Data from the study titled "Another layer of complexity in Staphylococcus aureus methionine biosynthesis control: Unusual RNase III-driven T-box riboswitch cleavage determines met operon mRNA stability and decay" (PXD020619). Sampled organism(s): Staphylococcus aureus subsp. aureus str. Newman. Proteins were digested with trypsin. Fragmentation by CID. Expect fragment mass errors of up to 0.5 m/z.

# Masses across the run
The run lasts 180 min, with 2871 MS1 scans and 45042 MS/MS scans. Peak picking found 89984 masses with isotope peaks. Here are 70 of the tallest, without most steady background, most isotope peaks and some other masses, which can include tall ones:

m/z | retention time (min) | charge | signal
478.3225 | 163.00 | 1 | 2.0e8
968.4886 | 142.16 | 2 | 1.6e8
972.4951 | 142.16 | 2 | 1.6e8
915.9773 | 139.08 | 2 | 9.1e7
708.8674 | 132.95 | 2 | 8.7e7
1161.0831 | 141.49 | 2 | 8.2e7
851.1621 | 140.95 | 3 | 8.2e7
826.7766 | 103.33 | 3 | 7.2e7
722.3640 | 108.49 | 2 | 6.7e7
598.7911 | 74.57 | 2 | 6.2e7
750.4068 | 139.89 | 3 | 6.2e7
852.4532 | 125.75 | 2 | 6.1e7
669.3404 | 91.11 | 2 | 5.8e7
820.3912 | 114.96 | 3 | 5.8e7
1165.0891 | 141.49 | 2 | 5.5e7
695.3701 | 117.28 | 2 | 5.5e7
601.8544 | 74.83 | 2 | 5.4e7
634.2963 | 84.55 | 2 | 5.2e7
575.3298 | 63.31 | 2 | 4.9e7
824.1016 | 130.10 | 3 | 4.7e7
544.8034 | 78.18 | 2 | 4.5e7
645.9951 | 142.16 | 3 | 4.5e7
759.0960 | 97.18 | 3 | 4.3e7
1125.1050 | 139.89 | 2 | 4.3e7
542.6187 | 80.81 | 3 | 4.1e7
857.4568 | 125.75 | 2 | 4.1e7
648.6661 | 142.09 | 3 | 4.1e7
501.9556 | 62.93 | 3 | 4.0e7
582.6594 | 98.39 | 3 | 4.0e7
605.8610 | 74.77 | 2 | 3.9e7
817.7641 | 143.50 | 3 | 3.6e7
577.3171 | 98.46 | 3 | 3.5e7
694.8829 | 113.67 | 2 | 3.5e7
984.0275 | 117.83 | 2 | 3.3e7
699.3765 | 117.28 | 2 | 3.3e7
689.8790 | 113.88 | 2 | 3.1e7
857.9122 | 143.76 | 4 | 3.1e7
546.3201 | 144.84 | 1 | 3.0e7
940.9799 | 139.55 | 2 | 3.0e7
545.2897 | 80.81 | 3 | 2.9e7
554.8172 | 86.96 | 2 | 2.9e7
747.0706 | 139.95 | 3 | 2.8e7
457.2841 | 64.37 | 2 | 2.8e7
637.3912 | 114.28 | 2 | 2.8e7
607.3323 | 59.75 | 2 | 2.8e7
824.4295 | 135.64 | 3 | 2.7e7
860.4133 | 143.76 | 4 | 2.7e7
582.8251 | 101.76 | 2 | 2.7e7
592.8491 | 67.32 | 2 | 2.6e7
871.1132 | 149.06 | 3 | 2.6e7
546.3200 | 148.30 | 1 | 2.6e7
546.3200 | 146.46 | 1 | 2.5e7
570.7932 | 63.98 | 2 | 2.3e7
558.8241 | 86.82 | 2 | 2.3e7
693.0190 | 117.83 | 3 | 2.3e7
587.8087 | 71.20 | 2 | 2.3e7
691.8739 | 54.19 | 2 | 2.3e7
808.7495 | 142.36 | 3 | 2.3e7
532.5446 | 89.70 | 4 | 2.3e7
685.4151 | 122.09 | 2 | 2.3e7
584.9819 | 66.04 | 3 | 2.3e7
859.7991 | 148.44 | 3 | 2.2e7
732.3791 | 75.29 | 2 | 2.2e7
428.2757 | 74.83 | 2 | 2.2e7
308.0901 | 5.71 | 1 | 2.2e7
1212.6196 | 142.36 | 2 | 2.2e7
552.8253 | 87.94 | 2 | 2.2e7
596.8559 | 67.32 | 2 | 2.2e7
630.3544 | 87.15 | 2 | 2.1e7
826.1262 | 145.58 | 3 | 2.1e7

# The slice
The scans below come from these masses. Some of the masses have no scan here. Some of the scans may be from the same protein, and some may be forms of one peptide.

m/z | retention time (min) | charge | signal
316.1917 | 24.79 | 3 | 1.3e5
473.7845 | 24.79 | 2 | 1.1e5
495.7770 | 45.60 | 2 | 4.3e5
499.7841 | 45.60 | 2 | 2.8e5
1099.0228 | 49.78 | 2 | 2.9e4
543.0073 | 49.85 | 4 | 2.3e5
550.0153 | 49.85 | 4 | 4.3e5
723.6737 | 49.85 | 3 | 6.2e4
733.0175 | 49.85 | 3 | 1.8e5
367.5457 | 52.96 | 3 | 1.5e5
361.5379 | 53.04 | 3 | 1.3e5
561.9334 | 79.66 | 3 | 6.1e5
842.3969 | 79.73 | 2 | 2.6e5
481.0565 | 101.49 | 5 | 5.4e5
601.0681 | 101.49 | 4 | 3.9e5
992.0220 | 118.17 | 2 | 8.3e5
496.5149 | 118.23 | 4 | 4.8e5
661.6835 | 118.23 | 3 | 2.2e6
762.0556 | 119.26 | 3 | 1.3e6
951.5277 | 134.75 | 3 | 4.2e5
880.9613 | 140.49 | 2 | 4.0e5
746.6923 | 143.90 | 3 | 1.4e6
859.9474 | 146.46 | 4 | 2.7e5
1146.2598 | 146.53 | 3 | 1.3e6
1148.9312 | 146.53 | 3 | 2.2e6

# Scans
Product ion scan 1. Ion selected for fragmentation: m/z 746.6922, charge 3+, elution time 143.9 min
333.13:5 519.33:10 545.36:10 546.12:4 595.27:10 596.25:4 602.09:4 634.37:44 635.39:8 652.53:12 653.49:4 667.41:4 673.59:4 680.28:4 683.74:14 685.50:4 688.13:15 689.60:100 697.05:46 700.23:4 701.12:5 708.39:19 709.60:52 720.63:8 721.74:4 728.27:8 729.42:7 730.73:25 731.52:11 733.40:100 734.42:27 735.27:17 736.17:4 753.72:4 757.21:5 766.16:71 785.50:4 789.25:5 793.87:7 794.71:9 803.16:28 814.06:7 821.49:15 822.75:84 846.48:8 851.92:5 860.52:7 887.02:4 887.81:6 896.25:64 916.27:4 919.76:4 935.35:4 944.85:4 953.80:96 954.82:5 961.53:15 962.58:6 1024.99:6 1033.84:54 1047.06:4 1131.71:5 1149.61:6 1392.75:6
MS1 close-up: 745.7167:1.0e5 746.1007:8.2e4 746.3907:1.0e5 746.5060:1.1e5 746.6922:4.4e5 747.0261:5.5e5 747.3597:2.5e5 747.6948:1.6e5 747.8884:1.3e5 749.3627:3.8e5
Proposed peptide: GDC[+57.0215]DFLLNTLKDIVDENEK
ID confidence: high, 99%
Annotated peaks:
519.33	y_4
634.37	y_5
733.40	y_6
846.48	y_7
961.53	y_8
545.36	y_9 2+
602.09	y_10 2+
652.53	y_11 2+
709.60	y_12 2+
766.16	y_13 2+
822.75	y_14 2+
896.25	y_15 2+
953.80	y_16 2+
1033.84	y_17 2+
689.60	y_17 3+
333.13	b_3
595.27	b_5
708.39	b_6
821.49	b_7
935.35	b_8
1149.61	b_10
1392.75	b_12
697.05	b_12 2+
803.16	b_14 2+
860.52	b_15 2+
887.02	y_15-H2O 2+
688.13	b_12-H2O 2+
683.74	y_17-H2O 3+ or y_17-NH3 3+
596.25	b_5 13C
635.39	y_5 13C
734.42	y_6 13C
962.58	y_8 13C

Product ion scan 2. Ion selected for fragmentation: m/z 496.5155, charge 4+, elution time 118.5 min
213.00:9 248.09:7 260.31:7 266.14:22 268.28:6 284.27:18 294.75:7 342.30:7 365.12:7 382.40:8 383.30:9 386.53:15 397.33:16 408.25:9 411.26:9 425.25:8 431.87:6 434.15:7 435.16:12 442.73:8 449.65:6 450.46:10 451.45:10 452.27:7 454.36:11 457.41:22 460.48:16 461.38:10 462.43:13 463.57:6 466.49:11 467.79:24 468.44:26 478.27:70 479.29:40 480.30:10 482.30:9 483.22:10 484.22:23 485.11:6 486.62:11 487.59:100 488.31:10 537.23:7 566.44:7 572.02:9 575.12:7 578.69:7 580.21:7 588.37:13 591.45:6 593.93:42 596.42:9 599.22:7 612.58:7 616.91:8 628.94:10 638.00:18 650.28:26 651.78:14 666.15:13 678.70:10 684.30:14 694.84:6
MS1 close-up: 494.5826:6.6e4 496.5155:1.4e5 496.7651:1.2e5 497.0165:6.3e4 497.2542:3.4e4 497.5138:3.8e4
Proposed peptide: DK[+8.0142]NDDIVHQILTEGLEK[+8.0142]
ID confidence: high, 99%
Annotated peaks:
284.27	y_2
397.33	y_3
454.36	y_4
684.30	y_6
588.37	y_10 2+
638.00	y_11 2+
596.42	b_5
593.93	b_10 2+

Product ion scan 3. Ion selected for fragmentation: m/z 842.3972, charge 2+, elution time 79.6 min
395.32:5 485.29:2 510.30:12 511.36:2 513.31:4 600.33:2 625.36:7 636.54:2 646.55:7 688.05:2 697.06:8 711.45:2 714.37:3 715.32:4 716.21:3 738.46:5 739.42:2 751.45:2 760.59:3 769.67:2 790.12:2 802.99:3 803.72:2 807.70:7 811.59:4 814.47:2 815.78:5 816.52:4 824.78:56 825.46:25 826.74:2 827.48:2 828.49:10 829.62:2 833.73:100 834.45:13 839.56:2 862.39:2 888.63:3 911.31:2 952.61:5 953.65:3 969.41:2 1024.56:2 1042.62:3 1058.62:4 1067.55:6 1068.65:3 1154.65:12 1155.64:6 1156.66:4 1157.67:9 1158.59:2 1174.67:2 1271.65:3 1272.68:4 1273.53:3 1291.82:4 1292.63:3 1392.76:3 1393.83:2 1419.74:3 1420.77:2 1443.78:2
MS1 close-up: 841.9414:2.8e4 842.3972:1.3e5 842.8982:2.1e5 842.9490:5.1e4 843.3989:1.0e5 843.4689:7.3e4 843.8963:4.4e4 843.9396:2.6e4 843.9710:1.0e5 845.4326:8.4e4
Proposed peptide: QYTHSDITLDDFTK
ID confidence: high, 99%
Annotated peaks:
395.32	y_3
510.30	y_4
625.36	y_5
738.46	y_6
952.61	y_8
1067.55	y_9
1154.65	y_10
1291.82	y_11
646.55	y_11 2+
1392.76	y_12
697.06	y_12 2+
1174.67	b_10
513.31	b_4-NH3
600.33	b_5-NH3
714.37	b_6-H2O
715.32	b_6-NH3
827.48	b_7-H2O
828.49	b_7-NH3
1042.62	b_9-NH3
1157.67	b_10-NH3
1271.65	b_11-H2O
1272.68	b_11-NH3
1419.74	b_12-NH3
833.73	precursor-H2O 2+
511.36	y_4 13C
739.42	y_6 13C
829.62	b_7-NH3 13C
953.65	y_8 13C
1068.65	y_9 13C
1155.64	y_10 13C
1158.59	b_10-NH3 13C
1273.53	b_11-NH3 13C
1292.63	y_11 13C
1393.83	y_12 13C
1420.77	b_12-NH3 13C

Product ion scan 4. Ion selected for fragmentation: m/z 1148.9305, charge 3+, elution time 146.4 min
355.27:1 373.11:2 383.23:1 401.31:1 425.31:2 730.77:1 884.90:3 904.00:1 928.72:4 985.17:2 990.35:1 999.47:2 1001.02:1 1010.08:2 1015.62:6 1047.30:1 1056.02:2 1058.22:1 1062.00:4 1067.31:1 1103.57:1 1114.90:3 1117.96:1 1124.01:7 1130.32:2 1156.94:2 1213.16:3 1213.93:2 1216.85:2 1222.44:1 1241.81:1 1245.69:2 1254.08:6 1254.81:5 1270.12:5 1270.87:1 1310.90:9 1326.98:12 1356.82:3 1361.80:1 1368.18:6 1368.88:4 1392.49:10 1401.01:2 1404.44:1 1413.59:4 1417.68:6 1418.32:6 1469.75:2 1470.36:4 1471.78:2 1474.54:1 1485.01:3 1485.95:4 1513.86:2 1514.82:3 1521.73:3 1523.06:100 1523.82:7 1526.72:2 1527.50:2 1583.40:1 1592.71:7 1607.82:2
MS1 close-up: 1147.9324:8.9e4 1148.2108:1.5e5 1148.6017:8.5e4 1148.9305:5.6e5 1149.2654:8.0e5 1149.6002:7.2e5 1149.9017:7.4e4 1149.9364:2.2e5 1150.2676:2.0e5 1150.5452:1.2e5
Proposed peptide: ETGIPIVDIPGGHLGYIQK[+8.0142]PEGFADVLLNMWG
ID confidence: high, 99%
Annotated peaks:
1254.08	y_23 2+
1310.90	y_24 2+
1368.18	y_25 2+
1417.68	y_26 2+
1523.06	y_28 2+
1356.82	b_26 2+
1413.59	b_27 2+
1469.75	b_28 2+

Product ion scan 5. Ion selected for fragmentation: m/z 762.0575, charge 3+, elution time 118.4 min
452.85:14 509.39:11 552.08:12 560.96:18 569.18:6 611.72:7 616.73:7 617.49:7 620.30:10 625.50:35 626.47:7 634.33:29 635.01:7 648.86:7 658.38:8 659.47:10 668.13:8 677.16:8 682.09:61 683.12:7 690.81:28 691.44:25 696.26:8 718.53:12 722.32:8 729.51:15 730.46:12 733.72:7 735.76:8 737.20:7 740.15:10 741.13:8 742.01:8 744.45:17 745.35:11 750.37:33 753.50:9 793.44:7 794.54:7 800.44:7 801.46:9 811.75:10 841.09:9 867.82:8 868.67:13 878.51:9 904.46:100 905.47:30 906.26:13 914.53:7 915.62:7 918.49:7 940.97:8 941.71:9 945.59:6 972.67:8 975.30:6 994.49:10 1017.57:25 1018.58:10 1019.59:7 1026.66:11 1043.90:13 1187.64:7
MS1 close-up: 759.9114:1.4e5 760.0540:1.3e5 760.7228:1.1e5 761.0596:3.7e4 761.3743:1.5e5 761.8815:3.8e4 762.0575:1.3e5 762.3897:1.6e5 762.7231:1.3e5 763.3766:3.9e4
Proposed peptide: IAFHEPPINTFLPDSTYWK[+8.0142]
ID confidence: low, 50%
Annotated peaks:
904.46	y_7
452.85	y_7 2+
1017.57	y_8
509.39	y_8 2+
560.96	b_10 2+
634.33	b_11 2+
972.67	b_17 2+
625.50	b_11-H2O 2+
690.81	b_12 2+ or y_11 2+
1018.58	y_8 13C

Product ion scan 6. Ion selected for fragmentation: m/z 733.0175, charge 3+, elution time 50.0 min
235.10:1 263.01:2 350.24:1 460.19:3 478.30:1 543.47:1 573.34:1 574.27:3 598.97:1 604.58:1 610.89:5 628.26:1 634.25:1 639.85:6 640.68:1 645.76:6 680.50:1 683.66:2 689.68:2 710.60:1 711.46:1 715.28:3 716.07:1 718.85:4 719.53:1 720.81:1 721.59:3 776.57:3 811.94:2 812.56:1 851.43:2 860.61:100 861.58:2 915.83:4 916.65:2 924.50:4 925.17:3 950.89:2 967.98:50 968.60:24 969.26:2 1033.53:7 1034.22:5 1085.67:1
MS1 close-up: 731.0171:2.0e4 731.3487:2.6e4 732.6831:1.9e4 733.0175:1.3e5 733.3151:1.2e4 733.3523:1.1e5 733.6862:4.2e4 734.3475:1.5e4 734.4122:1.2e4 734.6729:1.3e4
Proposed peptide: MMSQPADTEEGR[+10.0083]IEQYK[+8.0142]R[+10.0083]
ID confidence: fairly high, 90%
Annotated peaks:
718.85	y_11 2+
776.57	y_12 2+
811.94	y_13 2+
860.61	y_14 2+
574.27	y_14 3+
924.50	y_15 2+
967.98	y_16 2+
645.76	y_16 3+
1033.53	y_17 2+
263.01	b_2
851.43	y_14-H2O 2+
460.19	b_4-H2O

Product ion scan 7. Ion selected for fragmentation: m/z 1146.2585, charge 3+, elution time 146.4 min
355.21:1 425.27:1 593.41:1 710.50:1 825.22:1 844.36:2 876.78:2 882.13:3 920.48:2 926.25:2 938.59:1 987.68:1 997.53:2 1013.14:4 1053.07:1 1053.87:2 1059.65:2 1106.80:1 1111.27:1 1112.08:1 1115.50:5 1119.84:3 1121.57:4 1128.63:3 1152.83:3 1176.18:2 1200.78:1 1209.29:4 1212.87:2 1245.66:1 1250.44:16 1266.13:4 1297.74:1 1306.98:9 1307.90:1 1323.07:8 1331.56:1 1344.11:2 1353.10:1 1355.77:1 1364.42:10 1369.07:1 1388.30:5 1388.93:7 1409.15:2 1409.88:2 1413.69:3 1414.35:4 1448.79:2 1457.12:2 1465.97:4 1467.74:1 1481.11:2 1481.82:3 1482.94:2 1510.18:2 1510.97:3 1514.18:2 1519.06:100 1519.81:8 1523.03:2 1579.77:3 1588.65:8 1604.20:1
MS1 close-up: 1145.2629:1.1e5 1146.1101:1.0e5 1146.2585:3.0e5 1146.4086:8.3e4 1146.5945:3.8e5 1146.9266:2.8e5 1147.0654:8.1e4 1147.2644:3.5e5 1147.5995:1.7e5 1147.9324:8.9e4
Relative to scan 4, the neutral mass is about 8.02 Da lighter. Moved by the same mass, divided by the ion's charge: scan 4's b_27 2+ to 1409.15, b_28 2+ to 1465.97, y_23 2+ to 1250.44, y_24 2+ to 1306.98, y_25 2+ to 1364.42.
Proposed peptide: ETGIPIVDIPGGHLGYIQKPEGFADVLLNMWG
ID confidence: fairly high, 90%
Annotated peaks:
1250.44	y_23 2+
1306.98	y_24 2+
1364.42	y_25 2+
1413.69	y_26 2+
1519.06	y_28 2+
1013.14	y_28 3+
1409.15	b_27 2+
1465.97	b_28 2+
1523.03	b_29 2+
1588.65	b_30 2+
920.48	b_9-H2O

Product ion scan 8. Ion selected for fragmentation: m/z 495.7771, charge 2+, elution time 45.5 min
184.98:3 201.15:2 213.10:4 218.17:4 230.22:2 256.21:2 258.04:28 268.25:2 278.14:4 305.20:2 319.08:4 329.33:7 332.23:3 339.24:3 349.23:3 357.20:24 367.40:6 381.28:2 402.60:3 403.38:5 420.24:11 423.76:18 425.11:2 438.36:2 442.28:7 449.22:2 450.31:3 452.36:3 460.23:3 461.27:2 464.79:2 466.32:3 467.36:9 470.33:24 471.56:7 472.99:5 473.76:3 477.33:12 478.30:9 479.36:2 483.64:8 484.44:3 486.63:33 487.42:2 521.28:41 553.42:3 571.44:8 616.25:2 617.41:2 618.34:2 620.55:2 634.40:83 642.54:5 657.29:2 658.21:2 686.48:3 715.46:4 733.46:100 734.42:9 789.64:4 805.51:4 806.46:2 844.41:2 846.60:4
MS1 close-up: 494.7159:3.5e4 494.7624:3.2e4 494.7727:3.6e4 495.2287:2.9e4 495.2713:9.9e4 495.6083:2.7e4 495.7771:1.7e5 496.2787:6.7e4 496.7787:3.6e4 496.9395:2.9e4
Proposed peptide: SGIVLTDSAK
ID confidence: high, 99%
Annotated peaks:
218.17	y_2
305.20	y_3
420.24	y_4
521.28	y_5
634.40	y_6
733.46	y_7
846.60	y_8
423.76	y_8 2+
258.04	b_3
357.20	b_4
470.33	b_5
571.44	b_6
686.48	b_7
844.41	b_9
201.15	y_2-NH3
715.46	y_7-H2O
339.24	b_4-H2O
553.42	b_6-H2O
230.22	a_3
329.33	a_4
442.28	a_5
486.63	precursor-H2O 2+
734.42	y_7 13C

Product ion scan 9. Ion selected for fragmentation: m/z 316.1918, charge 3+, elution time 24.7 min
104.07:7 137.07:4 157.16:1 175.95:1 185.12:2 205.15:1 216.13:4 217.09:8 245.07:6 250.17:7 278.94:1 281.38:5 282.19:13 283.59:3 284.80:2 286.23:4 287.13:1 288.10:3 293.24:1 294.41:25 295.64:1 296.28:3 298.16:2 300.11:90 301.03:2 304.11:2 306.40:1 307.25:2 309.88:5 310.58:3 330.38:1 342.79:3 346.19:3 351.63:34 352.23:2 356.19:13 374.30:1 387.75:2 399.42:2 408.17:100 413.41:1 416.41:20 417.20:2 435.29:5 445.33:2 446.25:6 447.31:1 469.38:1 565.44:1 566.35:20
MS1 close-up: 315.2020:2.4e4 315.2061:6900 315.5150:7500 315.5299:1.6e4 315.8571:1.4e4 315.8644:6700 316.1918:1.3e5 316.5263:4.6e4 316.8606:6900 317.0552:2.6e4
Proposed peptide: MLK[+8.0142]PIGNR[+10.0083]
ID confidence: high, 99%
Annotated peaks:
356.19	y_3
566.35	y_5
283.59	y_5 2+
351.63	y_6 2+
408.17	y_7 2+
245.07	b_2
296.28	b_5 2+
282.19	y_2-NH3
217.09	a_2

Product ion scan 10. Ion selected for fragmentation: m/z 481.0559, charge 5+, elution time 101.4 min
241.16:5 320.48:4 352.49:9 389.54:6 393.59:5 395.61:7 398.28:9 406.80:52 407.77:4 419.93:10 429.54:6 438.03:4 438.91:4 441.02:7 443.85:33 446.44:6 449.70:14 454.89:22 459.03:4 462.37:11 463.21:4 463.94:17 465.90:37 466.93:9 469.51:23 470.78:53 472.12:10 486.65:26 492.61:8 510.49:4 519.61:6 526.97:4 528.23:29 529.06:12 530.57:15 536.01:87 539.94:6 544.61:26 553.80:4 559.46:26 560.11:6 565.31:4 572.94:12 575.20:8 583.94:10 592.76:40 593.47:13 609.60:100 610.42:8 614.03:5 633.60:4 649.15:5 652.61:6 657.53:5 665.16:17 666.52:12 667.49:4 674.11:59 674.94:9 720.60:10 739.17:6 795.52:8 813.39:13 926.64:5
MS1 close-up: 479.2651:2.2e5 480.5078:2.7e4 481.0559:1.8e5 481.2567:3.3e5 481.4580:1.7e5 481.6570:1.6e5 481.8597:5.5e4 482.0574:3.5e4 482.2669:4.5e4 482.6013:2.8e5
Proposed peptide: NIHPTYSLEEFVNSLEKPRK
ID confidence: high, 99%
Annotated peaks:
536.01	y_9 2+
609.60	y_10 2+
406.80	y_10 3+
674.11	y_11 2+
449.70	y_11 3+
530.57	y_13 3+
559.46	y_14 3+
462.37	b_4
813.39	b_7
926.64	b_8
463.94	b_8 2+
592.76	b_10 2+
666.52	b_11 2+
583.94	b_10-H2O 2+
528.23	y_4 or b_9 2+
463.21	b_4 13C

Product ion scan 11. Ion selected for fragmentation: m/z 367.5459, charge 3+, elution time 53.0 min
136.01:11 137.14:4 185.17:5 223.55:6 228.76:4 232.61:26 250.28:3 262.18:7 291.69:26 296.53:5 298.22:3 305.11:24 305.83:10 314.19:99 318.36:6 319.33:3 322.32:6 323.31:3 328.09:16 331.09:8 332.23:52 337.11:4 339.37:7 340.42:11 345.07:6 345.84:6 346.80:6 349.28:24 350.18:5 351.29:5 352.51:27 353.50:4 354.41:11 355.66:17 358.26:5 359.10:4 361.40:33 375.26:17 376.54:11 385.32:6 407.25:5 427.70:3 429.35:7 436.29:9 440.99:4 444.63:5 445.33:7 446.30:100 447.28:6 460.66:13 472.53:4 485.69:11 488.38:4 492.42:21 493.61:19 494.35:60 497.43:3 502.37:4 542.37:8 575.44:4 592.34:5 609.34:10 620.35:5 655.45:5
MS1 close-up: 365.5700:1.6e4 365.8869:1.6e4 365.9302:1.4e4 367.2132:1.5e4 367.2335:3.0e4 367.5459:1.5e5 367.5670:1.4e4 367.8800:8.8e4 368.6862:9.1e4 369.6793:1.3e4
Proposed peptide: LK[+8.0142]EIYNFR[+10.0083]
ID confidence: high, 99%
Annotated peaks:
185.17	y_1
332.23	y_2
446.30	y_3
609.34	y_4
305.11	y_4 2+
494.35	y_7 2+
250.28	b_2
492.42	b_4
655.45	b_5
328.09	b_5 2+
314.19	y_2-H2O
136.01	immonium Y
447.28	y_3 13C

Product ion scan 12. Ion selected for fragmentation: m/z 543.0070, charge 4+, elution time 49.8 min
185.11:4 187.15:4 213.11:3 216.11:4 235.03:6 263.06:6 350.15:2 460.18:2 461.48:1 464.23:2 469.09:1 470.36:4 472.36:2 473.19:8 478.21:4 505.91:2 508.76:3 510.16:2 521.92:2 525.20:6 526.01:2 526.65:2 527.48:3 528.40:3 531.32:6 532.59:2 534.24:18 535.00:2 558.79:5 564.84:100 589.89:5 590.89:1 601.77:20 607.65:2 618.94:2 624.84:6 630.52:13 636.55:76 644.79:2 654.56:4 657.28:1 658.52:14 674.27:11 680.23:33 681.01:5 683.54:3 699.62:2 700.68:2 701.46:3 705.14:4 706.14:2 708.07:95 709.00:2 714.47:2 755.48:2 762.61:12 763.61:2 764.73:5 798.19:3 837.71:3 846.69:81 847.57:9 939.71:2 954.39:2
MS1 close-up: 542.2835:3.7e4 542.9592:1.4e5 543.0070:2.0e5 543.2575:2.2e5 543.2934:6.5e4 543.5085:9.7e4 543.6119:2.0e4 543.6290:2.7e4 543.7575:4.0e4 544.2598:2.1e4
Compared with scan 6, the neutral mass is about 28.03 Da lighter. Shared peaks include scan 6's b_2. Shifted by that mass, divided by the ion's charge: that scan's y_12 2+ to 762.61, y_13 2+ to 798.19, y_14 2+ to 846.69, y_14 3+ to 564.84, y_16 3+ to 636.55.
Proposed peptide: MMSQPADTEEGRIEQYKR
ID confidence: high, 99%
Annotated peaks:
654.56	y_10 2+
762.61	y_12 2+
798.19	y_13 2+
846.69	y_14 2+
564.84	y_14 3+
636.55	y_16 3+
680.23	y_17 3+
263.06	b_2
478.21	b_4
630.52	y_16-H2O 3+
674.27	y_17-H2O 3+
460.18	b_4-H2O
658.52	b_12-H2O 2+
235.03	a_2
601.77	y_15-NH3 3+ or y_15-H2O 3+

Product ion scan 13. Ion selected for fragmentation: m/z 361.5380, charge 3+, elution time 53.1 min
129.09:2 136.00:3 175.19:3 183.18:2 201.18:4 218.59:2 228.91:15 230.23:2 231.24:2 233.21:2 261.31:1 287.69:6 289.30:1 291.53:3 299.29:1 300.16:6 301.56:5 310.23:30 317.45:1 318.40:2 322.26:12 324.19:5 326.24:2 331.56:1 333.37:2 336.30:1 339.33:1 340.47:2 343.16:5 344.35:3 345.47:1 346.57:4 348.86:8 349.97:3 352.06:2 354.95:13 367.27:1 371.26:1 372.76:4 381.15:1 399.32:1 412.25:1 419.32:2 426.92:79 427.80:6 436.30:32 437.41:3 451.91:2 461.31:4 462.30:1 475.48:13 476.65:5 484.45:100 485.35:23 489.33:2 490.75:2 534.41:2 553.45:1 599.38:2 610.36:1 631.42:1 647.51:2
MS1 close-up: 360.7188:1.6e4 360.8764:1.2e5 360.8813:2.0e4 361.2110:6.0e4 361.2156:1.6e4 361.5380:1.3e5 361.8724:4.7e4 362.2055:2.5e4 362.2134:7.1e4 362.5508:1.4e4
Proposed peptide: LKEIYNFR
ID confidence: high, 99%
Annotated peaks:
175.19	y_1
322.26	y_2
436.30	y_3
599.38	y_4
300.16	y_4 2+
484.45	b_4
136.00	immonium Y
437.41	y_3 13C

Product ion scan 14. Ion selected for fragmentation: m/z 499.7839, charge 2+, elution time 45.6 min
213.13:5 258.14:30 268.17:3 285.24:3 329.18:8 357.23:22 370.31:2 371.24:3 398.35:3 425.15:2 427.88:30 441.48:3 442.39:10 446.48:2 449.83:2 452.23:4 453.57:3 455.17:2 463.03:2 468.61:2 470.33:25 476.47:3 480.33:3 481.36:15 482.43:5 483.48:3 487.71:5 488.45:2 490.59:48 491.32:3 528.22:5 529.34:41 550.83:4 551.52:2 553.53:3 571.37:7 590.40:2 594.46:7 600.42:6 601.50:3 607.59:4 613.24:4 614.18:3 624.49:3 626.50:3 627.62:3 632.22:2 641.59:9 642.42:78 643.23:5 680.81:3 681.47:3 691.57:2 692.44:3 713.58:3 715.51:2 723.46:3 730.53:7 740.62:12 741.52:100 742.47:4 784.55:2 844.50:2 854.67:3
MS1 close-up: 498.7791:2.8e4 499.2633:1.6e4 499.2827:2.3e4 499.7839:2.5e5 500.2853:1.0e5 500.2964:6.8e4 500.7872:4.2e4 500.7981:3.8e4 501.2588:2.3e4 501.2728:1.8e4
Against scan 8, the neutral mass is about 8.01 Da heavier. The peaks in common include that scan's b_3, b_4, b_5, b_6 and b_9. Moved by the same mass, divided by the ion's charge: scan 8's y_5 to 529.34, y_6 to 642.42, y_7 to 741.52, y_8 2+ to 427.88.
Proposed peptide: SGIVLTDSAK[+8.0142]
ID confidence: high, 99%
Annotated peaks:
529.34	y_5
642.42	y_6
741.52	y_7
427.88	y_8 2+
258.14	b_3
357.23	b_4
470.33	b_5
571.37	b_6
844.50	b_9
723.46	y_7-H2O
452.23	b_5-H2O
329.18	a_4
442.39	a_5
490.59	precursor-H2O 2+
643.23	y_6 13C
742.47	y_7 13C

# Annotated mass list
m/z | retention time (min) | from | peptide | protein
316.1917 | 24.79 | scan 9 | MLK[+8.0142]PIGNR[+10.0083] | groES
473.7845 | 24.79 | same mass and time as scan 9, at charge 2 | MLK[+8.0142]PIGNR[+10.0083] | groES
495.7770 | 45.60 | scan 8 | SGIVLTDSAK | groES
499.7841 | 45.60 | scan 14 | SGIVLTDSAK[+8.0142] | groES
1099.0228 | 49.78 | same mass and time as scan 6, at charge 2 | MMSQPADTEEGR[+10.0083]IEQYK[+8.0142]R[+10.0083] | SAV2581
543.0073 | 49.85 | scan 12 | MMSQPADTEEGRIEQYKR | SAV2581
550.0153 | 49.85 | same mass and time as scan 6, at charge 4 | MMSQPADTEEGR[+10.0083]IEQYK[+8.0142]R[+10.0083] | SAV2581
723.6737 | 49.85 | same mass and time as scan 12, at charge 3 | MMSQPADTEEGRIEQYKR | SAV2581
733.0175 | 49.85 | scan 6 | MMSQPADTEEGR[+10.0083]IEQYK[+8.0142]R[+10.0083] | SAV2581
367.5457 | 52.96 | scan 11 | LK[+8.0142]EIYNFR[+10.0083] | Phage protein (A0A0H3KDR8)
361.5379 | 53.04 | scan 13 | LKEIYNFR | Phage protein (A0A0H3KDR8)
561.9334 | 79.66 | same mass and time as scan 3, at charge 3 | QYTHSDITLDDFTK | SAV2581
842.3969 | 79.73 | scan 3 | QYTHSDITLDDFTK | SAV2581
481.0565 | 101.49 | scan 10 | NIHPTYSLEEFVNSLEKPRK | gnd
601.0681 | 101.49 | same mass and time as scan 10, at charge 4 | NIHPTYSLEEFVNSLEKPRK | gnd
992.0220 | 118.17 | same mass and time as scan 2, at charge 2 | DK[+8.0142]NDDIVHQILTEGLEK[+8.0142] | SAV2581
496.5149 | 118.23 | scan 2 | DK[+8.0142]NDDIVHQILTEGLEK[+8.0142] | SAV2581
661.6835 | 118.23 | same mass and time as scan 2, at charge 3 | DK[+8.0142]NDDIVHQILTEGLEK[+8.0142] | SAV2581
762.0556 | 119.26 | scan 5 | IAFHEPPINTFLPDSTYWK[+8.0142] (only a guess) | SAV2581, if the peptide is right
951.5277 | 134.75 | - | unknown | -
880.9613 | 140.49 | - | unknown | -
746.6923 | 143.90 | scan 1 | GDC[+57.0215]DFLLNTLKDIVDENEK | Phage protein (A0A0H3KDR8)
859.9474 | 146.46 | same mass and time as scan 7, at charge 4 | ETGIPIVDIPGGHLGYIQKPEGFADVLLNMWG | SAV2581
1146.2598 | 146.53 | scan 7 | ETGIPIVDIPGGHLGYIQKPEGFADVLLNMWG | SAV2581
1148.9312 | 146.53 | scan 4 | ETGIPIVDIPGGHLGYIQK[+8.0142]PEGFADVLLNMWG | SAV2581

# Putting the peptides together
- Scans 1, 11 and 13: 2 peptides of Phage protein (NWMN_0264, A0A0H3KDR8). These scans cover residues 71-78 and 279-297 of its 310 residues.
- Scans 2, 3, 4, 6, 7 and 12: 4 peptides of Uncharacterized hydrolase SAV2581 (SAV2581, Q99R57). These scans cover residues 142-158, 176-193, 204-217 and 245-276 of its 276 residues. Scan 5 may belong here too.
- Scans 8, 9 and 14: 2 peptides of Co-chaperonin GroES (groES, A6QIM8). These scans cover residues 1-8 and 22-31 of its 94 residues.